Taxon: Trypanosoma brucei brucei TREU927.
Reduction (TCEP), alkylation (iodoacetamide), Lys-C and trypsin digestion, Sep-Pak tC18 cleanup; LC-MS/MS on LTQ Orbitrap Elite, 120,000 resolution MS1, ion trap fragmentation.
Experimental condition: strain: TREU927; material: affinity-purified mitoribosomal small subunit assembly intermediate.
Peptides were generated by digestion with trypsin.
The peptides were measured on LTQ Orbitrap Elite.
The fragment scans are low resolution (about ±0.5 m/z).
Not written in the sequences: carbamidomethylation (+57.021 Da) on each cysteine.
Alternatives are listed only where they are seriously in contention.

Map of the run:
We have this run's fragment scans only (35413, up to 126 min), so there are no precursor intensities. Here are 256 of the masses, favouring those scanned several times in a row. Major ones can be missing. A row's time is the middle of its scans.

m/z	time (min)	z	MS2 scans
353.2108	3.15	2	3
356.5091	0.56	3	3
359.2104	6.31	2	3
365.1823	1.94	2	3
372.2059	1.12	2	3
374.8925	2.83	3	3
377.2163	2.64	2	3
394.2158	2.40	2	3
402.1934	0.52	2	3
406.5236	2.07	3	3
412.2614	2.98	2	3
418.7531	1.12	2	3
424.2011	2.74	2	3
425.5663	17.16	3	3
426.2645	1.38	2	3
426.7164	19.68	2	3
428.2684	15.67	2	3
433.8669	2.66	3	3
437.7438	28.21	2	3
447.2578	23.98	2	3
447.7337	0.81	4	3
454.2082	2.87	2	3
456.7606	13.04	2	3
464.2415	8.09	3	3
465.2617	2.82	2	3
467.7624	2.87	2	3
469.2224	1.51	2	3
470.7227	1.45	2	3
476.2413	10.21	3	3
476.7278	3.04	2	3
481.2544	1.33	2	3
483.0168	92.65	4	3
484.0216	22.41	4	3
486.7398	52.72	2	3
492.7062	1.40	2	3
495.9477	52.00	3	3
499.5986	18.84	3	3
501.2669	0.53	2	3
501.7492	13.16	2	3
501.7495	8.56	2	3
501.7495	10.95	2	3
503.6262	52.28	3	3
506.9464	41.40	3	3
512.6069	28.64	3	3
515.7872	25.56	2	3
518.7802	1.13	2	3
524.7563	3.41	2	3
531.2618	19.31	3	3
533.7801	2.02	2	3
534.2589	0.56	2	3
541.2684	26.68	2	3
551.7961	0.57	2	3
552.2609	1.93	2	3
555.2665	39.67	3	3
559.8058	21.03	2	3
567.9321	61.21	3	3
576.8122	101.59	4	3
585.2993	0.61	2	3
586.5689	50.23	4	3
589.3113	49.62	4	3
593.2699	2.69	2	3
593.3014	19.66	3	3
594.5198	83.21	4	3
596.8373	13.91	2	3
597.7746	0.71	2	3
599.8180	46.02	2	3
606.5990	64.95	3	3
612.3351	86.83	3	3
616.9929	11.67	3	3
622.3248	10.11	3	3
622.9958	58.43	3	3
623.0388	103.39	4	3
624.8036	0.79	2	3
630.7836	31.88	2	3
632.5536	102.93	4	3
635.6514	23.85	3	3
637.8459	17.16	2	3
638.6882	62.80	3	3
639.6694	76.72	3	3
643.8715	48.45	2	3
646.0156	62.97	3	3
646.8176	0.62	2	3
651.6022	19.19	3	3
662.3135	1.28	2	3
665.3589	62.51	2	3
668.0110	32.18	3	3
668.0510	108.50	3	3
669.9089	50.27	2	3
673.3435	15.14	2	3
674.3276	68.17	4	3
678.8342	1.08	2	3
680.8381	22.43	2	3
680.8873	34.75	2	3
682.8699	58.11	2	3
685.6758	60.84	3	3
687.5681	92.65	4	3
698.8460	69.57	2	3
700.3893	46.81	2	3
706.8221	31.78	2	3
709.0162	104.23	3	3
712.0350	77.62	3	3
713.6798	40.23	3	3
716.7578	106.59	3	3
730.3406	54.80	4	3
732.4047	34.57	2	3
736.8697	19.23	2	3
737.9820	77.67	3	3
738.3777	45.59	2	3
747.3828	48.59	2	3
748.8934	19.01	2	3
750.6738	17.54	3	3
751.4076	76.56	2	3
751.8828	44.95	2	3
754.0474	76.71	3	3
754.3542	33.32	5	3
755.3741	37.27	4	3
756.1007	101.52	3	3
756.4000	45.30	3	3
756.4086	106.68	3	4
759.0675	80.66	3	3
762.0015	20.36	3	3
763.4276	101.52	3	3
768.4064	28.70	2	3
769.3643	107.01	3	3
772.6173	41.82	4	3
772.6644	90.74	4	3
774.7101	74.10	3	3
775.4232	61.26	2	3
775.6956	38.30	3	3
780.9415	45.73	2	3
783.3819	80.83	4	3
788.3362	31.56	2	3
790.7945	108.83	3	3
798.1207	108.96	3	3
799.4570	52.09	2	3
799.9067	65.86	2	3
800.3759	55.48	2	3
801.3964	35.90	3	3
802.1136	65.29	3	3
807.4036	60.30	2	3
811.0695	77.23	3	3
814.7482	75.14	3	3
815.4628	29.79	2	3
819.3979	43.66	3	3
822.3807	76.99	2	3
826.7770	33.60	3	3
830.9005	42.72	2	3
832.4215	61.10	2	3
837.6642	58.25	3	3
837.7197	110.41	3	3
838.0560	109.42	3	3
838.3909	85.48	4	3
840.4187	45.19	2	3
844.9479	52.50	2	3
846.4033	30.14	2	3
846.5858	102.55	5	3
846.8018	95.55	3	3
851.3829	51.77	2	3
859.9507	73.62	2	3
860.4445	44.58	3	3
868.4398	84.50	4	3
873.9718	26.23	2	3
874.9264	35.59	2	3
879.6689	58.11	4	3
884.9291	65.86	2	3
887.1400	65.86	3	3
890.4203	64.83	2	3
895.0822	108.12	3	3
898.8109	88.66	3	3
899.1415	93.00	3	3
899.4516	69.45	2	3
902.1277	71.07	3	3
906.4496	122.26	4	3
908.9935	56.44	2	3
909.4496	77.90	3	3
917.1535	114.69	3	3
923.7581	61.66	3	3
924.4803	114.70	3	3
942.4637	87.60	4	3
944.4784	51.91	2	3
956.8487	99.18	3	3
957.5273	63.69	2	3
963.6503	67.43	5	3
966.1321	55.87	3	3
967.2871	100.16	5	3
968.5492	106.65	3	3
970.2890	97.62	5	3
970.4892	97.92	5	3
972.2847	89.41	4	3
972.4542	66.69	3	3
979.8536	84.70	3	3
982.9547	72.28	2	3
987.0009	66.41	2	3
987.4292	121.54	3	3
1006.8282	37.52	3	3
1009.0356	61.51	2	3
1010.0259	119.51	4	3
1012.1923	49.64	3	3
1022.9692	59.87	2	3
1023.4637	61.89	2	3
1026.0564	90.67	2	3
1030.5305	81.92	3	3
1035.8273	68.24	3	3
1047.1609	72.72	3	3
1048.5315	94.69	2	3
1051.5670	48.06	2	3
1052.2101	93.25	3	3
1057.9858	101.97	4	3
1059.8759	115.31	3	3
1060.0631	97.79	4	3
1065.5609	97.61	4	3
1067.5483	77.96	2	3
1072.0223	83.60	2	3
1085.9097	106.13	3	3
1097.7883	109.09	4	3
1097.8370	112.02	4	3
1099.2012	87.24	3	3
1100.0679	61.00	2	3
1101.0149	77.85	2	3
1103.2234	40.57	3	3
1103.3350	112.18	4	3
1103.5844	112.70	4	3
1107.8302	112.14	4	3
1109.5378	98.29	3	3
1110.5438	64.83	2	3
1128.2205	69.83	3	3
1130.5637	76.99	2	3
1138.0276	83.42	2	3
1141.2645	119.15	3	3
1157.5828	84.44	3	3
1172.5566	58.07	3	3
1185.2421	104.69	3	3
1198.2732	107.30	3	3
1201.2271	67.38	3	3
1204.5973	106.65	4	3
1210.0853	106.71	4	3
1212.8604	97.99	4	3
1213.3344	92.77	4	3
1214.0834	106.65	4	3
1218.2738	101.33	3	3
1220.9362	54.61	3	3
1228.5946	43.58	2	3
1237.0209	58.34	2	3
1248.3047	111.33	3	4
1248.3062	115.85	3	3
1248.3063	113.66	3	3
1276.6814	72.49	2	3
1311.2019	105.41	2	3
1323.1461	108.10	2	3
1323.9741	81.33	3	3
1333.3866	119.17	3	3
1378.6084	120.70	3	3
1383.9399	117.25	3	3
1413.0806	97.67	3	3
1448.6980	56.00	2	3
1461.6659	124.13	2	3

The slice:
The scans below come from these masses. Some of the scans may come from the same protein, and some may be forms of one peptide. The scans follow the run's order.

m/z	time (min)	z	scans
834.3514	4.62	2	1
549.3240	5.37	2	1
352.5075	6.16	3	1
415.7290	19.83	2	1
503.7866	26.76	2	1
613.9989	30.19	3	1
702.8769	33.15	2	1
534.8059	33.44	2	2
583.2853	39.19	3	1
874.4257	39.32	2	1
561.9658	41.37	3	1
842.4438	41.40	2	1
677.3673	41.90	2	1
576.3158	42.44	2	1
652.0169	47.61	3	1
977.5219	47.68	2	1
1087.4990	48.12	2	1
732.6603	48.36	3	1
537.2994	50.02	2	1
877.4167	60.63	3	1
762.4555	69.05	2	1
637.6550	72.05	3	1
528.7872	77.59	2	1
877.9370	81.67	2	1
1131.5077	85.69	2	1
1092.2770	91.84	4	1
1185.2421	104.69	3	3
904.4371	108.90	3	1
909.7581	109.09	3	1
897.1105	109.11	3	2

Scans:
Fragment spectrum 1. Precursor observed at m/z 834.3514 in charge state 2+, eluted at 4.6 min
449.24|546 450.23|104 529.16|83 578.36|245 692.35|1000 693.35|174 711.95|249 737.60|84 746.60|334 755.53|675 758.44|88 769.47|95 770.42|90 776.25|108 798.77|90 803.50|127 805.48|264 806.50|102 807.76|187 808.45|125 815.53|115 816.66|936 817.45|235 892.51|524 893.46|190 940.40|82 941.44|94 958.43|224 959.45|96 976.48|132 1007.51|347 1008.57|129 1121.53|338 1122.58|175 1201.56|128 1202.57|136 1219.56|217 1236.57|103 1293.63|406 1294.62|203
Ranked matches:
1. GTSEGDNDSINESQSK [0.99]
Ions assigned:
449.24 → y(4)
450.23 → y(4) iso1
529.16 → b(6)-H2O
578.36 → y(5)
692.35 → y(6)
693.35 → y(6) iso1
711.95 → y(13)++
755.53 → y(14)++
776.25 → b(8)
805.48 → y(7)
806.50 → y(7) iso1
892.51 → y(8)
893.46 → y(8) iso1
958.43 → b(10)-H2O
976.48 → b(10)
1007.51 → y(9)
1008.57 → y(9) iso1
1121.53 → y(10)
1122.58 → y(10) iso1
1201.56 → b(12)-H2O
1202.57 → b(12)-NH3
1219.56 → b(12)
1236.57 → y(11)
1293.63 → y(12)
1294.62 → y(12) iso1

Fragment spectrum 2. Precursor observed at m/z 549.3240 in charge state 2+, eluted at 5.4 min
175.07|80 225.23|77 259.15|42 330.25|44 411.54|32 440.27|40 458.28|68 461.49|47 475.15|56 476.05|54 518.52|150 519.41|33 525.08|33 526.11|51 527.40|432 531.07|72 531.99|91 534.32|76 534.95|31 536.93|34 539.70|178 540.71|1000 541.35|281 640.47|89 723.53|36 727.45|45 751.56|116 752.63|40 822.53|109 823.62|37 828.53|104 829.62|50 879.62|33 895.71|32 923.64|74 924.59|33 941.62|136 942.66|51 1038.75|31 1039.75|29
Ranked matches:
1. RITSPPVATR [0.99]
Ions assigned:
175.07 → y(1)
259.15 → y(2)-NH3
330.25 → y(3)-NH3
440.27 → b(4)-H2O
458.28 → b(4)
527.40 → a(5)
540.71 → precursor-H2O++
640.47 → y(6)
723.53 → a(7)
727.45 → y(7)
751.56 → b(7)
752.63 → b(7) iso1
822.53 → b(8)
823.62 → b(8) iso1
828.53 → y(8)
829.62 → y(8) iso1
941.62 → y(9)
942.66 → y(9) iso1

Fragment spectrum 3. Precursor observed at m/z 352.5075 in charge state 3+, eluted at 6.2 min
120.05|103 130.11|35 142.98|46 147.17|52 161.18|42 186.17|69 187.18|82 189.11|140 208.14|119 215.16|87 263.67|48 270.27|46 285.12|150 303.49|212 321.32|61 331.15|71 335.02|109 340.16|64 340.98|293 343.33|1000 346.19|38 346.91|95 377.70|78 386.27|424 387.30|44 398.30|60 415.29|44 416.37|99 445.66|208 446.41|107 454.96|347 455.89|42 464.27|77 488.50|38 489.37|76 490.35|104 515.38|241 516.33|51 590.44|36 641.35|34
Ranked matches:
1. FHLNEMHK [0.98]
Ions assigned:
120.05 → imm(F)
130.11 → y(1)-NH3
147.17 → y(1)
208.14 → y(3)++
285.12 → b(2)
346.91 → precursor-H2O+++
386.27 → y(6)++
398.30 → b(3)
415.29 → y(3)
454.96 → y(7)++
641.35 → b(5)

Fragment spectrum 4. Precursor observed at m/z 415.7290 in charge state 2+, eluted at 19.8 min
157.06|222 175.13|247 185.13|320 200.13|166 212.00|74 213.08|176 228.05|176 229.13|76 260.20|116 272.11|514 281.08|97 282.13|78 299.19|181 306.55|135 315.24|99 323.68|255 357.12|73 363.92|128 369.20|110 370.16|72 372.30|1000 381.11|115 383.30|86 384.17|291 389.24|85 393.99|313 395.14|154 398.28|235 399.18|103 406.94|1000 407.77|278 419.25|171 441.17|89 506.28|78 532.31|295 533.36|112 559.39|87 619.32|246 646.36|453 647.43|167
Ranked matches:
1. SPNLFPR [0.99]
Ions assigned:
157.06 → a(2)
175.13 → y(1)
185.13 → b(2)
272.11 → y(2)
281.08 → b(3)-H2O
299.19 → b(3)
323.68 → y(5)++
372.30 → y(6)++
406.94 → precursor-H2O++
419.25 → y(3)
532.31 → y(4)
533.36 → y(4) iso1
559.39 → b(5)
646.36 → y(5)
647.43 → y(5) iso1

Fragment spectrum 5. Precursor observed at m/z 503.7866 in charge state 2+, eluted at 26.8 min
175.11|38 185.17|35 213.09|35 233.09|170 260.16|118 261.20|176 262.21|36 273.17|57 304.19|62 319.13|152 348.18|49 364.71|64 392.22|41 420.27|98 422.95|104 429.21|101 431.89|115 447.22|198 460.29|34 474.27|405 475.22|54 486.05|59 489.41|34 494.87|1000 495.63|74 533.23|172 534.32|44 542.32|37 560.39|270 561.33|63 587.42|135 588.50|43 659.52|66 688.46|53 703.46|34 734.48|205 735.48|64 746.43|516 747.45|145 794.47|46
Ranked matches:
1. LFSVIQGSR [0.99]
Ions assigned:
175.11 → y(1)
233.09 → a(2)
261.20 → b(2)
262.21 → y(2)
319.13 → y(3)
348.18 → b(3)
429.21 → y(4)-H2O or b(4)-H2O
447.22 → y(4) or b(4)
494.87 → precursor-H2O++
560.39 → b(5) or y(5)
659.52 → y(6)
688.46 → b(6)
746.43 → y(7)
747.45 → y(7) iso1

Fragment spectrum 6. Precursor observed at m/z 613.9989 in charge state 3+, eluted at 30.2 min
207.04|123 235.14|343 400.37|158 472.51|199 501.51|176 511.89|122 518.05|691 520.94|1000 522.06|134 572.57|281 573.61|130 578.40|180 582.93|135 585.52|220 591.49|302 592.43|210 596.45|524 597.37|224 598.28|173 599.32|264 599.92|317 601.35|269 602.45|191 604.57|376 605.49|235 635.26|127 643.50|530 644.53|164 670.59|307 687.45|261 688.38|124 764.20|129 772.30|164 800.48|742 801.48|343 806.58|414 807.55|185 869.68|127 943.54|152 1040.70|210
Ranked matches:
1. RDSSGALLPHYAAVLNR [0.90]
Ions assigned:
472.51 → y(8)++
501.51 → y(4)
518.05 → b(10)++
520.94 → y(9)++
572.57 → y(5)
573.61 → y(5) iso1
599.32 → b(11)++
635.26 → b(12)++
643.50 → y(6)
644.53 → y(6) iso1
670.59 → b(13)++
687.45 → b(7)
688.38 → b(7) iso1
800.48 → b(8)
801.48 → b(8) iso1
806.58 → y(7)
807.55 → y(7) iso1
943.54 → y(8)
1040.70 → y(9)

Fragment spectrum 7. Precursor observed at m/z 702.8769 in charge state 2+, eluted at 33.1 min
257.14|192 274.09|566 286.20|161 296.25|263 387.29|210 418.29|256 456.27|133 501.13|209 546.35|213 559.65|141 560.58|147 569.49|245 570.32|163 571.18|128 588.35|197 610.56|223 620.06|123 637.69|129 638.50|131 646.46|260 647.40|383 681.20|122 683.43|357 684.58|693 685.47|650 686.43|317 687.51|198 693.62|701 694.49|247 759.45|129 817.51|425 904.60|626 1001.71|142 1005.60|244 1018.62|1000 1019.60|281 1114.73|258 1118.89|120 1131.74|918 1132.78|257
Ranked matches:
1. LCINSIGTQSLAK [0.99]
Ions assigned:
257.14 → b(2)-NH3
274.09 → b(2)
387.29 → b(3)
418.29 → y(4)
546.35 → y(5)
588.35 → b(5)
646.46 → y(12)++
647.40 → y(6)
683.43 → b(6)-H2O
693.62 → precursor-H2O++
817.51 → y(8)
904.60 → y(9)
1018.62 → y(10)
1019.60 → y(10) iso1
1114.73 → y(11)-NH3
1131.74 → y(11)
1132.78 → y(11) iso1

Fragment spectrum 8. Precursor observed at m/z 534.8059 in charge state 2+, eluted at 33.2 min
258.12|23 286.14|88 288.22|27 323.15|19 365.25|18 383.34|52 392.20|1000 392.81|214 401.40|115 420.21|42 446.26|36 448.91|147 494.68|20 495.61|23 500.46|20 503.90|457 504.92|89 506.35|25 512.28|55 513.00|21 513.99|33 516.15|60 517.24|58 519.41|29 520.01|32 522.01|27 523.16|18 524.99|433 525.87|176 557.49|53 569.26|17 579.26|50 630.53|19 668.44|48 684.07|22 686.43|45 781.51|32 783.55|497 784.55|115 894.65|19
Ranked matches:
1. GDIPEGVILR [0.99]
Ions assigned:
286.14 → b(3)
288.22 → y(2)
365.25 → b(4)-H2O
392.20 → y(7)++
401.40 → y(3)
448.91 → y(8)++
500.46 → y(4)
506.35 → y(9)++
512.28 → b(5)
557.49 → y(5)
569.26 → b(6)
668.44 → b(7)
686.43 → y(6)
781.51 → b(8)
783.55 → y(7)
784.55 → y(7) iso1
894.65 → b(9)

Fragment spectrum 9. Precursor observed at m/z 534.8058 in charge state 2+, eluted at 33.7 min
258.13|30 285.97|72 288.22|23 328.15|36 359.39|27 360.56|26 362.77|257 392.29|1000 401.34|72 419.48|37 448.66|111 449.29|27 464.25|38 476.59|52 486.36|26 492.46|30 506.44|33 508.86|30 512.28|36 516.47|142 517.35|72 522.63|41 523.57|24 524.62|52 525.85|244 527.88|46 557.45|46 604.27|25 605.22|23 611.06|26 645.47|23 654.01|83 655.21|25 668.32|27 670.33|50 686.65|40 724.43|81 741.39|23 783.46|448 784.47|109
Same precursor as scan 8. Shared peaks include scan 8's b(5), b(7), y(2), y(3), y(5), y(7), y(7)++ and y(8)++.
Ranked matches:
1. GDIPEGVILR [0.99]
Ions assigned:
258.13 → a(3)
288.22 → y(2)
392.29 → y(7)++
401.34 → y(3)
448.66 → y(8)++
512.28 → b(5)
525.85 → precursor-H2O++
557.45 → y(5)
668.32 → b(7)
783.46 → y(7)
784.47 → y(7) iso1

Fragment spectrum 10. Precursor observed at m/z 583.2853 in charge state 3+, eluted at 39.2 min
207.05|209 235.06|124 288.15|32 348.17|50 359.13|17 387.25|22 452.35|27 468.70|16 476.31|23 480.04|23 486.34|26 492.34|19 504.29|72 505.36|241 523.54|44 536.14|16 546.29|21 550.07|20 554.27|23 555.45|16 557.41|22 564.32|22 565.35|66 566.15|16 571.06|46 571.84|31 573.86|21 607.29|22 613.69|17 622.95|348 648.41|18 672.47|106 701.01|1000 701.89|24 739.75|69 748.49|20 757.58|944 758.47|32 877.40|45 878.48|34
Ranked matches:
1. SFLGVAQSHLTDGEMR [0.99]
Ions assigned:
207.05 → a(2)
235.06 → b(2)
348.17 → b(3)
476.31 → a(5)
480.04 → y(8)++
486.34 → b(5)-H2O
504.29 → b(5)
505.36 → y(14)+++
523.54 → y(9)++
607.29 → y(5)
622.95 → y(11)++
672.47 → y(12)++
701.01 → y(13)++
757.58 → y(14)++

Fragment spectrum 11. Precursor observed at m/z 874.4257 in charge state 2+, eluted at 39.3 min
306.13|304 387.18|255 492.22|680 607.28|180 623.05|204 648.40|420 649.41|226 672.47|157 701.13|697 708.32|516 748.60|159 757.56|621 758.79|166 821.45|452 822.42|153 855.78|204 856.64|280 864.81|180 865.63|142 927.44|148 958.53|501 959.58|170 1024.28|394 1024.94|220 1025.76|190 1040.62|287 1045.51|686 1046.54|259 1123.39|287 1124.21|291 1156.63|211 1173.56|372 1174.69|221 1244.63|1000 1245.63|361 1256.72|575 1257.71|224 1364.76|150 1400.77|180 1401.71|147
Same neutral mass as scan 10, in a different charge state and at about the same time. The peaks in common include scan 10's y(5), y(11)++, y(12)++, y(13)++ and y(14)++.
Ranked matches:
1. SFLGVAQSHLTDGEMR [0.99]
Ions assigned:
306.13 → y(2)
387.18 → b(4)-H2O
492.22 → y(4)
607.28 → y(5)
623.05 → y(11)++
672.47 → y(12)++
701.13 → y(13)++
708.32 → y(6)
748.60 → y(14)-H2O++
757.56 → y(14)++
821.45 → y(7)
822.42 → y(7) iso1
927.44 → b(9)
958.53 → y(8)
959.58 → y(8) iso1
1040.62 → b(10)
1045.51 → y(9)
1046.54 → y(9) iso1
1156.63 → y(10)-NH3
1173.56 → y(10)
1174.69 → y(10) iso1
1244.63 → y(11)
1245.63 → y(11) iso1
1256.72 → b(12)
1257.71 → b(12) iso1
1400.77 → y(13)
1401.71 → y(13) iso1

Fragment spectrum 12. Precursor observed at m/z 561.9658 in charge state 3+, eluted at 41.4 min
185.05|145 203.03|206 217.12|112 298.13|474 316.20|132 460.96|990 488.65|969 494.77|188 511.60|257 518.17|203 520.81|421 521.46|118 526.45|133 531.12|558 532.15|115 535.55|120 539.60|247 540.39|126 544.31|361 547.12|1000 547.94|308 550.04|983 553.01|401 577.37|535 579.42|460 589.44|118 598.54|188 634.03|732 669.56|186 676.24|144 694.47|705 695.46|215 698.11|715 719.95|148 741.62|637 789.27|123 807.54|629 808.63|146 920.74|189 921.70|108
Against scan 6, the neutral mass is about 156.10 Da lighter. Shared peaks include scan 6's y(9)++. Shifted by that mass, divided by the ion's charge: that scan's b(7) to 531.12 (b(6) here), b(11)++ to 521.46 (b(10)++ here).
Ranked matches:
1. DSSGALLPHYAAVLNR [0.99]
Ions assigned:
185.05 → b(2)-H2O
203.03 → b(2)
494.77 → y(14)+++
520.81 → y(9)++
521.46 → b(10)++
531.12 → b(6)
532.15 → b(6) iso1
577.37 → y(10)++
634.03 → y(11)++
669.56 → y(12)++
698.11 → y(13)++
741.62 → y(14)++

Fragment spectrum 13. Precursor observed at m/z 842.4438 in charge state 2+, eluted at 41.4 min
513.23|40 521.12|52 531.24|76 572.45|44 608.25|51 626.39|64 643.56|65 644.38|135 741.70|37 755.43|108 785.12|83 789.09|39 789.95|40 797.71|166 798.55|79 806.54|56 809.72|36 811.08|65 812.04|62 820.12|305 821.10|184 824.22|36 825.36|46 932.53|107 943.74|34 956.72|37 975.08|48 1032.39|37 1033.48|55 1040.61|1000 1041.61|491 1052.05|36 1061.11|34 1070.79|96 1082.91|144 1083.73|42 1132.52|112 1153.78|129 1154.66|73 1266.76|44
Against scan 6, this peptide measures about 156.10 Da lighter. The peaks in common include scan 6's y(5), y(6), y(7) and y(9). Shifted by that mass: that scan's b(7) to 531.24 (b(6) here), b(8) to 644.38 (b(7) here).
Ranked matches:
1. DSSGALLPHYAAVLNR [0.99]
Ions assigned:
513.23 → b(6)-H2O
531.24 → b(6)
572.45 → y(5)
643.56 → y(6)
644.38 → b(7)
755.43 → b(15)++
785.12 → y(15)++
806.54 → y(7)
1040.61 → y(9)
1153.78 → y(10)
1154.66 → y(10) iso1
1266.76 → y(11)

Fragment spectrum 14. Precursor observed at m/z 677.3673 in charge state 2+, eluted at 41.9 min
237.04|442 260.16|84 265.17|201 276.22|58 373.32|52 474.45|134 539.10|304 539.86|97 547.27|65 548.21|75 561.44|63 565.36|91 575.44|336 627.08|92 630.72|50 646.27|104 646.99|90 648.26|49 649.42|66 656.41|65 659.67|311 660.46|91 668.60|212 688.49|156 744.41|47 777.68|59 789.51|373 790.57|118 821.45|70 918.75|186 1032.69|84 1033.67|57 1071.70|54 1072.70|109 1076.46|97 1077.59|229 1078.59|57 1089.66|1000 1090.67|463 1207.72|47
Ranked matches:
1. TYGNETITTLLK [0.99]
Ions assigned:
237.04 → a(2)
260.16 → y(2)
265.17 → b(2)
373.32 → y(3)
474.45 → y(4)
547.27 → b(5)-H2O
548.21 → b(5)-NH3
565.36 → b(5)
575.44 → y(5)
627.08 → y(11)++
648.26 → b(6)-H2O
649.42 → b(6)-NH3
668.60 → precursor-H2O++
688.49 → y(6)
789.51 → y(7)
790.57 → y(7) iso1
918.75 → y(8)
1032.69 → y(9)
1033.67 → y(9) iso1
1071.70 → y(10)-H2O
1072.70 → y(10)-NH3
1076.46 → b(10)-H2O
1077.59 → b(10)-NH3
1078.59 → b(10)-NH3 iso1
1089.66 → y(10)
1090.67 → y(10) iso1
1207.72 → b(11)

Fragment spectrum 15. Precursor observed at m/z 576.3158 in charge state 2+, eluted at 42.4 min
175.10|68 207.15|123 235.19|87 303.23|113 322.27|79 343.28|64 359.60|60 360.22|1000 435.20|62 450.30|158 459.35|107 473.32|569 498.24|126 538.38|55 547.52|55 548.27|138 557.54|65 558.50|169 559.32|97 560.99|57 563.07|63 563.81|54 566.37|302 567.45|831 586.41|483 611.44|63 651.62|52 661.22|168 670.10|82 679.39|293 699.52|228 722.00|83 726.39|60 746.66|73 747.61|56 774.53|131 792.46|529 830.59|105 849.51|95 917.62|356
Ranked matches:
1. AYSMLLLGQR [0.99]
Ions assigned:
175.10 → y(1)
207.15 → a(2)
235.19 → b(2)
303.23 → y(2)
322.27 → b(3)
343.28 → y(3)-NH3
360.22 → y(3)
435.20 → b(4)-H2O
450.30 → y(8)-H2O++
459.35 → y(8)++
473.32 → y(4)
538.38 → a(5)
548.27 → b(5)-H2O
566.37 → b(5)
567.45 → precursor-H2O++
586.41 → y(5)
679.39 → b(6)
699.52 → y(6)
774.53 → b(7)-H2O
792.46 → b(7)
830.59 → y(7)
849.51 → b(8)
917.62 → y(8)

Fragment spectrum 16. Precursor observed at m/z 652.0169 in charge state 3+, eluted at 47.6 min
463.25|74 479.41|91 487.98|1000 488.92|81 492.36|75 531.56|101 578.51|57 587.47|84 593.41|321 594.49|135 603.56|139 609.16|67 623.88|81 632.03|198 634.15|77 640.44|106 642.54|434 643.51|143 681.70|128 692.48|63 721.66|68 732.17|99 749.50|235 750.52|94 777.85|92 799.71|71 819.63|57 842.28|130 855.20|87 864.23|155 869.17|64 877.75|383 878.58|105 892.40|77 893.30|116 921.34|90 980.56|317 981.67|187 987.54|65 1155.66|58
Ranked matches:
1. LSAELEHISPQGVTAFVR [0.99]
Ions assigned:
487.98 → y(9)++
492.36 → y(4)
531.56 → y(10)++
593.41 → y(5)
594.49 → y(5) iso1
603.56 → b(11)++
632.03 → b(12)++
681.70 → b(13)++
692.48 → y(6)
732.17 → b(14)++
749.50 → y(7)
750.52 → y(7) iso1
777.85 → y(14)++
842.28 → y(15)++
877.75 → y(16)++ or y(8)
921.34 → y(17)++
980.56 → b(9)
981.67 → b(9) iso1

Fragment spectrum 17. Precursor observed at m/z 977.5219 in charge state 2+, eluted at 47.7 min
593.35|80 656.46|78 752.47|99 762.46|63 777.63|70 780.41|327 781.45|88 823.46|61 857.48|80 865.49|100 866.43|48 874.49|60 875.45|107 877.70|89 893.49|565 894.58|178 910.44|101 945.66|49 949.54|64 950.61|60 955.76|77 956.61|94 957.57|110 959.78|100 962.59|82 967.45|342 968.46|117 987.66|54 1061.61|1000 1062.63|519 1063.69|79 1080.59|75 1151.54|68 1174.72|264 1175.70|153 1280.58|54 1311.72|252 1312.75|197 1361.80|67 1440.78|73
Ranked matches:
1. LSAELEHISPQGVTAFVR [0.90]
Ions assigned:
593.35 → y(5)
656.46 → y(12)++
752.47 → a(7)
762.46 → b(7)-H2O
777.63 → y(14)++
780.41 → b(7)
781.45 → b(7) iso1
865.49 → a(8)
875.45 → b(8)-H2O
877.70 → y(16)++ or y(8)
893.49 → b(8)
894.58 → b(8) iso1
956.61 → y(9)-H2O
957.57 → y(9)-NH3
962.59 → b(9)-H2O
1061.61 → y(10)
1062.63 → y(10) iso1
1174.72 → y(11)
1175.70 → y(11) iso1
1311.72 → y(12)
1312.75 → y(12) iso1
1361.80 → b(13)
1440.78 → y(13)

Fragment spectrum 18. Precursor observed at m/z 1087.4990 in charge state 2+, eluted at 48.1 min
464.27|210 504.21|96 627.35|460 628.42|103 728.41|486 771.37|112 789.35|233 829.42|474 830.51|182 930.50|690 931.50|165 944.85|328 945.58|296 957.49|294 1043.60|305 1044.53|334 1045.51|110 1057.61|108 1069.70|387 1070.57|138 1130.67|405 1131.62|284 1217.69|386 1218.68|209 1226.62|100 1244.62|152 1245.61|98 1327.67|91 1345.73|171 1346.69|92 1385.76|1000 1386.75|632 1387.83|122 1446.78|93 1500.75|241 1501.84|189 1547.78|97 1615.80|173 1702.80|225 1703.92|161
Ranked matches:
1. GVEWSDDPASSLTTTYTTSR [0.99]
Ions assigned:
464.27 → y(4)
627.35 → y(5)
628.42 → y(5) iso1
728.41 → y(6)
771.37 → b(7)-H2O
789.35 → b(7)
829.42 → y(7)
830.51 → y(7) iso1
930.50 → y(8)
931.50 → y(8) iso1
944.85 → y(17)++
957.49 → b(9)
1043.60 → y(9)
1044.53 → b(10)
1045.51 → b(10) iso1
1130.67 → y(10)
1131.62 → y(10) iso1
1217.69 → y(11)
1218.68 → y(11) iso1
1226.62 → b(12)-H2O
1244.62 → b(12)
1245.61 → b(12) iso1
1327.67 → b(13)-H2O
1345.73 → b(13)
1346.69 → b(13) iso1
1385.76 → y(13)
1386.75 → y(13) iso1
1446.78 → b(14)
1500.75 → y(14)
1501.84 → y(14) iso1
1547.78 → b(15)
1615.80 → y(15)
1702.80 → y(16)
1703.92 → y(16) iso1

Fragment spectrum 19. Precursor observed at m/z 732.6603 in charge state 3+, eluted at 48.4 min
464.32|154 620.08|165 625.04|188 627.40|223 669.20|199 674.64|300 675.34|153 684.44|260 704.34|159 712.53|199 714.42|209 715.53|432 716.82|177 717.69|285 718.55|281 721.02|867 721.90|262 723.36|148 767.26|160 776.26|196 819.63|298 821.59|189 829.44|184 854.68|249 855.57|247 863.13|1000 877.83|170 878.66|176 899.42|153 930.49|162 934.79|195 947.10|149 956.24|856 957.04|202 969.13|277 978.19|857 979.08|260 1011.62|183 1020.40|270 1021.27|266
Ranked matches: no peptide assigned

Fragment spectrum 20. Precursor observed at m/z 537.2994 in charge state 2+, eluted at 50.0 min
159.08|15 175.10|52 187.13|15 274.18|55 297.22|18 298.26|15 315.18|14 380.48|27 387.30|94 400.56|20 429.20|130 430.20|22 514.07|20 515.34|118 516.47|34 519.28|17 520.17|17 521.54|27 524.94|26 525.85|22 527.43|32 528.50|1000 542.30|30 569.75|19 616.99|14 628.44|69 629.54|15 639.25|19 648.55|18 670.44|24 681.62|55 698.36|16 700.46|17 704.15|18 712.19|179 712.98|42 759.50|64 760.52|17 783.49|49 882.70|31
Ranked matches:
1. QWMLQLVR [0.99]
Ions assigned:
159.08 → imm(W)
175.10 → y(1)
274.18 → y(2)
380.48 → y(6)++
387.30 → y(3)
429.20 → b(3)-NH3
430.20 → b(3)-NH3 iso1
515.34 → y(4)
516.47 → y(4) iso1
528.50 → precursor-H2O++
542.30 → b(4)-NH3
628.44 → y(5)
629.54 → y(5) iso1
670.44 → b(5)-NH3
759.50 → y(6)
760.52 → y(6) iso1
783.49 → b(6)-NH3

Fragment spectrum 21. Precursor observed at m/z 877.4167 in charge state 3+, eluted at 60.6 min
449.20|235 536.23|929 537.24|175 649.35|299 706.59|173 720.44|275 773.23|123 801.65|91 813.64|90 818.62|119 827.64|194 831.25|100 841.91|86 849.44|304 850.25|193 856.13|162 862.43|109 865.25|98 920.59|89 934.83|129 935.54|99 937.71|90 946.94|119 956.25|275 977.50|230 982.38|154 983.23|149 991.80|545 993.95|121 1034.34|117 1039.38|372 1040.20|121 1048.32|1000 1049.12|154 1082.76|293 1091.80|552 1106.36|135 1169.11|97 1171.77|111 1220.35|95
Ranked matches:
1. ISHLCTPTELGMIAEGAEALSCNR [0.90]
Ions assigned:
449.20 → y(3)
536.23 → y(4)
537.24 → y(4) iso1
649.35 → y(5)
720.44 → y(6)
818.62 → b(15)-H2O++
827.64 → b(15)++
849.44 → y(7)
850.25 → y(7) iso1
856.13 → b(16)++
920.59 → y(8)
946.94 → b(18)-H2O++
956.25 → b(18)++
977.50 → y(9)
991.80 → b(19)++
1039.38 → b(9) or b(20)-H2O++
1048.32 → b(20)++
1082.76 → b(21)-H2O++
1091.80 → b(21)++
1171.77 → b(22)++

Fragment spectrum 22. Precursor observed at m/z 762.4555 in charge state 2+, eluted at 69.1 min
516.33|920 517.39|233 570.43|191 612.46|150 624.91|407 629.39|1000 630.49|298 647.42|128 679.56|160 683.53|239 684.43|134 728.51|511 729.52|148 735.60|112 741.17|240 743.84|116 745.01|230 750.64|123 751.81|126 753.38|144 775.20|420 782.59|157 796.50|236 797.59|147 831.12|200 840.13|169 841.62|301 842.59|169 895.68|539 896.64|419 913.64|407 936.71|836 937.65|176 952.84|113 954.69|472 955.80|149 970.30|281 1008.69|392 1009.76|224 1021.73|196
Ranked matches:
1. IEDLVLLVLPTGNK [0.90]
Ions assigned:
516.33 → y(5)
517.39 → y(5) iso1
570.43 → b(5)
612.46 → y(6)-NH3
629.39 → y(6)
630.49 → y(6) iso1
683.53 → b(6)
684.43 → b(6) iso1
728.51 → y(7)
729.52 → y(7) iso1
753.38 → precursor-H2O++
796.50 → b(7)
797.59 → b(7) iso1
841.62 → y(8)
842.59 → y(8) iso1
895.68 → b(8)
954.69 → y(9)
955.80 → y(9) iso1
1008.69 → b(9)
1009.76 → b(9) iso1

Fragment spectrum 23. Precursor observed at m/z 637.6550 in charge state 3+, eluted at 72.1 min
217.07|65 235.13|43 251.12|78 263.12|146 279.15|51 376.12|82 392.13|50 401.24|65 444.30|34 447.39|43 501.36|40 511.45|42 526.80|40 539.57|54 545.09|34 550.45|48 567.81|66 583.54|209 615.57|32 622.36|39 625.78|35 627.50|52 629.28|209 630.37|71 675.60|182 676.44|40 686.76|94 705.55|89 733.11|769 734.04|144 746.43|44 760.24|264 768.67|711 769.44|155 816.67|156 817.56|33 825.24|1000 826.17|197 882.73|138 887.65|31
Ranked matches:
1. FDLADALIDGAYESVRR [0.90]
Ions assigned:
235.13 → a(2)
263.12 → b(2)
376.12 → b(3)
447.39 → b(4)
526.80 → y(9)++
583.54 → y(10)++
629.28 → y(5)-NH3
630.37 → y(5)-NH3 iso1
675.60 → y(12)++
733.11 → y(13)++
746.43 → b(7)
768.67 → y(14)++
825.24 → y(15)++
882.73 → y(16)++

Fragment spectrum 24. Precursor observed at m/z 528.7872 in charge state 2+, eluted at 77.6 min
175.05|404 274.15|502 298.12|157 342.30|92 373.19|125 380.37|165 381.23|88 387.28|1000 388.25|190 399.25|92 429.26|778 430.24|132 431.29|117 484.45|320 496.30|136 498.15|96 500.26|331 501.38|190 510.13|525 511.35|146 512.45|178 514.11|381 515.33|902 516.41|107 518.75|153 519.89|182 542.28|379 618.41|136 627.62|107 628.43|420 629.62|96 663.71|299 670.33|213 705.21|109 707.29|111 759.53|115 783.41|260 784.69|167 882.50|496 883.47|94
Compared with scan 20, this peptide measures about 17.02 Da lighter. Recurring here: scan 20's y(1), y(2), y(3), y(4), y(5), y(6) and y(6)++.
Ranked matches:
1. (pyro)-QWMLQLVR [0.99]
Ions assigned:
175.05 → y(1)
274.15 → y(2)
298.12 → b(2)
380.37 → y(6)++
387.28 → y(3)
388.25 → y(3) iso1
429.26 → b(3)
430.24 → b(3) iso1
515.33 → y(4)
516.41 → y(4) iso1
519.89 → precursor-H2O++
542.28 → b(4)
628.43 → y(5)
629.62 → y(5) iso1
670.33 → b(5)
759.53 → y(6)
783.41 → b(6)
882.50 → b(7)
883.47 → b(7) iso1

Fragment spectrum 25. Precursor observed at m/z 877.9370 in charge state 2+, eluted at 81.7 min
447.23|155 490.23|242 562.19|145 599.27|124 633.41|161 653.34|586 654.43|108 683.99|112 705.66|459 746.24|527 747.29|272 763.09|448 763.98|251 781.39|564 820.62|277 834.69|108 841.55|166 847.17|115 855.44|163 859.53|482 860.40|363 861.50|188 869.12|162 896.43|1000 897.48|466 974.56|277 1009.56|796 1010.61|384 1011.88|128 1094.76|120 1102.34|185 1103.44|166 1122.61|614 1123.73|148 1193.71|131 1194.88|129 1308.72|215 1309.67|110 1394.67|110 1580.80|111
Ranked matches:
1. FDLADALIDGAYESVR [0.99]
Ions assigned:
447.23 → b(4)
490.23 → y(4)
562.19 → b(5)
633.41 → b(6)
653.34 → y(5)
654.43 → y(5) iso1
746.24 → b(7)
747.29 → b(7) iso1
781.39 → y(7)
841.55 → b(8)-H2O
859.53 → b(8)
869.12 → precursor-H2O++
896.43 → y(8)
897.48 → y(8) iso1
974.56 → b(9)
1009.56 → y(9)
1010.61 → y(9) iso1
1102.34 → b(11)
1122.61 → y(10)
1123.73 → y(10) iso1
1193.71 → y(11)
1308.72 → y(12)
1309.67 → y(12) iso1
1394.67 → b(13)
1580.80 → b(15)

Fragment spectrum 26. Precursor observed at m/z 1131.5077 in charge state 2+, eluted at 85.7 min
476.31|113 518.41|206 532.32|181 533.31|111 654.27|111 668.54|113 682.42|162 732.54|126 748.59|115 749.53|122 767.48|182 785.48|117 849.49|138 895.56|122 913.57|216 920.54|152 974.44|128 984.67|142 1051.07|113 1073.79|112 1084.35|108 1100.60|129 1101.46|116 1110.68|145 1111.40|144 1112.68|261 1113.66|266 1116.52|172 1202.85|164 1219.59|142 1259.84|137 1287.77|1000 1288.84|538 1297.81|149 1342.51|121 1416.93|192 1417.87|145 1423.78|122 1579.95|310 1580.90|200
Ranked matches:
1. CCDFVYEPLLDAMEPVFR via the M+1 peak [0.90]
Ions assigned:
518.41 → y(4)
654.27 → a(5)
682.42 → b(5)
849.49 → y(7)
913.57 → y(15)++
974.44 → b(7)
1051.07 → y(17)++
1287.77 → y(11)
1288.84 → y(11) iso1
1297.81 → b(10)
1416.93 → y(12)
1417.87 → y(12) iso1
1579.95 → y(13)
1580.90 → y(13) iso1

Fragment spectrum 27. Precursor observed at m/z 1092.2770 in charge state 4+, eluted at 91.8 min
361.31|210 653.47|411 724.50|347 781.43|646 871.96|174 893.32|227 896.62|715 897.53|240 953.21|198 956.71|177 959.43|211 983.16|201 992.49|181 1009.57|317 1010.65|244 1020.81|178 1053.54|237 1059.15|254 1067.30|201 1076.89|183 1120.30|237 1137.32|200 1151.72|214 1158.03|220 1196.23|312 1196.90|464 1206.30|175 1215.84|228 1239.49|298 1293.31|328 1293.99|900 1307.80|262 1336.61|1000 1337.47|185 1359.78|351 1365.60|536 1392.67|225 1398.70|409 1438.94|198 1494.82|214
Compared with scan 25, the neutral mass is about 2611.22 Da heavier. The peaks in common include scan 25's y(5), y(7), y(8) and y(9).
Ranked matches:
1. ISHLCTPTELGMIAEGAEALSCNRFDLADALIDGAYESVR [0.60]
Ions assigned:
361.31 → y(3)
653.47 → y(5)
724.50 → y(6)
781.43 → y(7)
896.62 → y(8)
897.53 → y(8) iso1
992.49 → y(9)-NH3
1009.57 → y(9)
1010.65 → y(9) iso1
1053.54 → y(29)+++
1120.30 → b(31)+++
1158.03 → b(32)+++
1196.23 → b(33)+++
1293.31 → y(23)++

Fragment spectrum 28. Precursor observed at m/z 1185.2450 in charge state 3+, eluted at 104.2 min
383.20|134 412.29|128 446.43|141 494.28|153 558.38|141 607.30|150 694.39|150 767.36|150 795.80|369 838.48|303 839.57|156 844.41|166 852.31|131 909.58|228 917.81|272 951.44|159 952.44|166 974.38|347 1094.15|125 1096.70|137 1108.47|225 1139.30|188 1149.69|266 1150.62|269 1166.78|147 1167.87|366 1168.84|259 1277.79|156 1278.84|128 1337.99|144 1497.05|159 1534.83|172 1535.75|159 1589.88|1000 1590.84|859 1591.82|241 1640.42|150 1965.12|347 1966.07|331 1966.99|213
Ranked matches:
1. LSEDIMFDVVQEQSETIPVDVAAQAACLFAEK [0.90]
Ions assigned:
494.28 → y(4)
558.38 → b(5)
767.36 → y(6)
795.80 → y(15)++
838.48 → y(7)
839.57 → y(7) iso1
852.31 → y(16)++
909.58 → y(8)
917.81 → b(16)-H2O++
951.44 → b(8)
974.38 → b(17)-H2O++
1139.30 → y(21)++
1149.69 → b(10)
1277.79 → b(11)
1534.83 → b(13)
1535.75 → b(13) iso1
1589.88 → y(15)
1590.84 → y(15) iso1
1965.12 → b(17)
1966.07 → b(17) iso1

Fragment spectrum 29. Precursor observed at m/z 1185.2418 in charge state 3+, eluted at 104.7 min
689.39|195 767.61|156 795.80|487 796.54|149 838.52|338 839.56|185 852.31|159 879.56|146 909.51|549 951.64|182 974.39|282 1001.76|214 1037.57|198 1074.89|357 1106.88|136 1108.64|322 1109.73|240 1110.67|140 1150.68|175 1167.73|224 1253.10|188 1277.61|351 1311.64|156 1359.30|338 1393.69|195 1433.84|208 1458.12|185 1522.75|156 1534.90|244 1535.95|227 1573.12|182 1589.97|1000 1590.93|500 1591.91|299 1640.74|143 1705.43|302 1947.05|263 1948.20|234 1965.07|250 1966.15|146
The same precursor as scan 28. Recurring here: scan 28's b(11), b(13), b(17), y(7), y(8), y(15), y(15)++ and y(16)++.
Ranked matches:
1. LSEDIMFDVVQEQSETIPVDVAAQAACLFAEK [0.90]
Ions assigned:
689.39 → b(6)
795.80 → y(15)++
838.52 → y(7)
839.56 → y(7) iso1
852.31 → y(16)++
909.51 → y(8)
951.64 → b(8)
1001.76 → y(19)-H2O++
1037.57 → y(9)
1074.89 → y(20)++
1108.64 → y(10)
1109.73 → y(10) iso1
1253.10 → y(23)++
1277.61 → b(11)
1393.69 → y(13)
1534.90 → b(13)
1535.95 → b(13) iso1
1589.97 → y(15)
1590.93 → y(15) iso1
1947.05 → b(17)-H2O
1948.20 → b(17)-H2O iso1
1965.07 → b(17)
1966.15 → b(17) iso1

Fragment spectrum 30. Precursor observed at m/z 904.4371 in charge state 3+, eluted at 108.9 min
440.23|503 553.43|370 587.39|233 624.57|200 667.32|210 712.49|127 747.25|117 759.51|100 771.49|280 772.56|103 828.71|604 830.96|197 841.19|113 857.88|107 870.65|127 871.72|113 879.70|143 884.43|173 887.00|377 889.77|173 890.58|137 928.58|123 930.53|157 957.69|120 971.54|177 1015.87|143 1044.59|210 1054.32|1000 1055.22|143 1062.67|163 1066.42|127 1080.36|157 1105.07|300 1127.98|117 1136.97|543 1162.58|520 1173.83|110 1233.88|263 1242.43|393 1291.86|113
Ranked matches:
1. DLCDTPLETLLQMCEVFALPAPR with a sodium ion in place of a proton (+21.982 Da) (unlocalised) [0.40]
Ions assigned:
440.23 → y(4)
553.43 → y(5)
587.39 → b(5)-H2O
624.57 → y(6)
771.49 → y(7)
772.56 → y(7) iso1
870.65 → y(8)
1044.59 → b(17)++
1054.32 → y(18)++
1080.36 → b(18)++
1136.97 → b(19)++
1242.43 → y(21)++

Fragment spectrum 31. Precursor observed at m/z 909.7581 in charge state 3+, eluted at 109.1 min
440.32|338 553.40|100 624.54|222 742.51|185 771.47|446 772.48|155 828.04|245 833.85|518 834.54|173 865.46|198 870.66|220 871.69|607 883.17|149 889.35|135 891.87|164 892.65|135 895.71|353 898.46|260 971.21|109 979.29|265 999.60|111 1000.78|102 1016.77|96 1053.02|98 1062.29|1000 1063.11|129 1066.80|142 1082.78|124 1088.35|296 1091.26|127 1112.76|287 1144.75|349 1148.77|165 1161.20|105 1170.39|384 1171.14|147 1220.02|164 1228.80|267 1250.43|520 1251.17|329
Ranked matches:
1. DLCDTPLETLLQMCEVFALPAPR and a potassium ion in place of a proton (+37.956 Da), position not fixed by the fragments [0.40]
Ions assigned:
440.32 → y(4)
553.40 → y(5)
624.54 → y(6)
771.47 → y(7)
772.48 → y(7) iso1
870.66 → y(8)
979.29 → b(16)++
999.60 → y(9)
1062.29 → y(18)++
1088.35 → b(18)++
1112.76 → y(19)++
1144.75 → b(19)++
1161.20 → y(20)-H2O++
1170.39 → y(20)++
1228.80 → b(21)++
1250.43 → y(21)++

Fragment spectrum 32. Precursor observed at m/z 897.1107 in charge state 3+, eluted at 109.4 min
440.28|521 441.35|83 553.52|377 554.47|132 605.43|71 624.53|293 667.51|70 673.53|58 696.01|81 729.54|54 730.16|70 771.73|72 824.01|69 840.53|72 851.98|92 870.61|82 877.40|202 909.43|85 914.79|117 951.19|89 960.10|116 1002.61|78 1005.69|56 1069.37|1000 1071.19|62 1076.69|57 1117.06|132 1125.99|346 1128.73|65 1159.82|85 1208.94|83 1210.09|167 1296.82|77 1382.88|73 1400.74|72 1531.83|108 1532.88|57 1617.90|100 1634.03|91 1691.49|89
Ranked matches:
1. DLCDTPLETLLQMCEVFALPAPR [0.90]
Ions assigned:
440.28 → y(4)
441.35 → y(4) iso1
553.52 → y(5)
554.47 → y(5) iso1
605.43 → b(5)
624.53 → y(6)
771.73 → y(7)
870.61 → y(8)
951.19 → b(16)-H2O++
960.10 → b(16)++
1069.37 → b(18)++
1125.99 → b(19)++
1159.82 → y(10)
1382.88 → b(12)-NH3
1400.74 → y(12)-H2O
1531.83 → y(13)
1532.88 → y(13) iso1

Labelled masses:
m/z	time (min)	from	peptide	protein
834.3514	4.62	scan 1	GTSEGDNDSINESQSK	RNA-editing substrate-binding complex 6 protein domain-containing protein (Q384R6)
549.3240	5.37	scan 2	RITSPPVATR	RNA-editing substrate-binding complex 6 protein domain-containing protein (Q384R6)
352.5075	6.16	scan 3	FHLNEMHK	RNA-editing substrate-binding complex 6 protein domain-containing protein (Q384R6)
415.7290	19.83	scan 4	SPNLFPR	RNA-editing substrate-binding complex 6 protein domain-containing protein (Q384R6)
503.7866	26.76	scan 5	LFSVIQGSR	RNA-editing substrate-binding complex 6 protein domain-containing protein (Q384R6)
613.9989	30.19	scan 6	RDSSGALLPHYAAVLNR	RNA-editing substrate-binding complex 6 protein domain-containing protein (Q384R6)
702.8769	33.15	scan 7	LCINSIGTQSLAK	RNA-editing substrate-binding complex 6 protein domain-containing protein (Q384R6)
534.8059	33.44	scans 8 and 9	GDIPEGVILR	RNA-editing substrate-binding complex 6 protein domain-containing protein (Q384R6)
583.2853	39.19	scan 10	SFLGVAQSHLTDGEMR	RNA-editing substrate-binding complex 6 protein domain-containing protein (Q384R6)
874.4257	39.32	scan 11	SFLGVAQSHLTDGEMR	RNA-editing substrate-binding complex 6 protein domain-containing protein (Q384R6)
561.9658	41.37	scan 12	DSSGALLPHYAAVLNR	RNA-editing substrate-binding complex 6 protein domain-containing protein (Q384R6)
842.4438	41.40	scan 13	DSSGALLPHYAAVLNR	RNA-editing substrate-binding complex 6 protein domain-containing protein (Q384R6)
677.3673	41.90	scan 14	TYGNETITTLLK	RNA-editing substrate-binding complex 6 protein domain-containing protein (Q384R6)
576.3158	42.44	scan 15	AYSMLLLGQR	RNA-editing substrate-binding complex 6 protein domain-containing protein (Q384R6)
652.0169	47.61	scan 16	LSAELEHISPQGVTAFVR	RNA-editing substrate-binding complex 6 protein domain-containing protein (Q384R6)
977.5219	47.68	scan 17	LSAELEHISPQGVTAFVR	RNA-editing substrate-binding complex 6 protein domain-containing protein (Q384R6)
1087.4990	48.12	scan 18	GVEWSDDPASSLTTTYTTSR	RNA-editing substrate-binding complex 6 protein domain-containing protein (Q384R6)
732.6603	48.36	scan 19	unassigned	-
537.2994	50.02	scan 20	QWMLQLVR	RNA-editing substrate-binding complex 6 protein domain-containing protein (Q384R6)
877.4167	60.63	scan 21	ISHLCTPTELGMIAEGAEALSCNR	RNA-editing substrate-binding complex 6 protein domain-containing protein (Q384R6)
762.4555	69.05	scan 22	IEDLVLLVLPTGNK	RNA-editing substrate-binding complex 6 protein domain-containing protein (Q384R6)
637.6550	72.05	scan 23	FDLADALIDGAYESVRR	RNA-editing substrate-binding complex 6 protein domain-containing protein (Q384R6)
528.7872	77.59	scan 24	(pyro)-QWMLQLVR	RNA-editing substrate-binding complex 6 protein domain-containing protein (Q384R6)
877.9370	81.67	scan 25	FDLADALIDGAYESVR	RNA-editing substrate-binding complex 6 protein domain-containing protein (Q384R6)
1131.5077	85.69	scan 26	CCDFVYEPLLDAMEPVFR via the M+1 peak	RNA-editing substrate-binding complex 6 protein domain-containing protein (Q384R6)
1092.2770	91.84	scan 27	ISHLCTPTELGMIAEGAEALSCNRFDLADALIDGAYESVR (uncertain)	RNA-editing substrate-binding complex 6 protein domain-containing protein (Q384R6), if the peptide is right
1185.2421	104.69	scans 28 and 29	LSEDIMFDVVQEQSETIPVDVAAQAACLFAEK	RNA-editing substrate-binding complex 6 protein domain-containing protein (Q384R6)
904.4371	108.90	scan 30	DLCDTPLETLLQMCEVFALPAPR and a sodium ion in place of a proton (+21.982 Da), position not fixed by the fragments (only a guess)	RNA-editing substrate-binding complex 6 protein domain-containing protein (Q384R6), if the peptide is right
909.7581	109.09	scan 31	DLCDTPLETLLQMCEVFALPAPR and a potassium ion in place of a proton (+37.956 Da), position not fixed by the fragments (only a guess)	RNA-editing substrate-binding complex 6 protein domain-containing protein (Q384R6), if the peptide is right
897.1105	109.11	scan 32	DLCDTPLETLLQMCEVFALPAPR	RNA-editing substrate-binding complex 6 protein domain-containing protein (Q384R6)

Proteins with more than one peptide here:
- Scans 1, 2, 3, 4, 5, 6, 7, 8, 9, 10, 11, 12, 13, 14, 15, 16, 17, 18, 20, 21, 22, 23, 24, 25, 26, 28, 29 and 32: 22 peptides of RNA-editing substrate-binding complex 6 protein domain-containing protein (Tb11.02.5390, Q384R6). These scans cover residues 11-20, 59-99, 121-132, 149-164, 180-192, 229-236, 267-288, 293-299, 320-409, 413-429, 434-472, 481-489 and 538-555 of its 1087 residues. Scans 27, 30 and 31 may belong here too.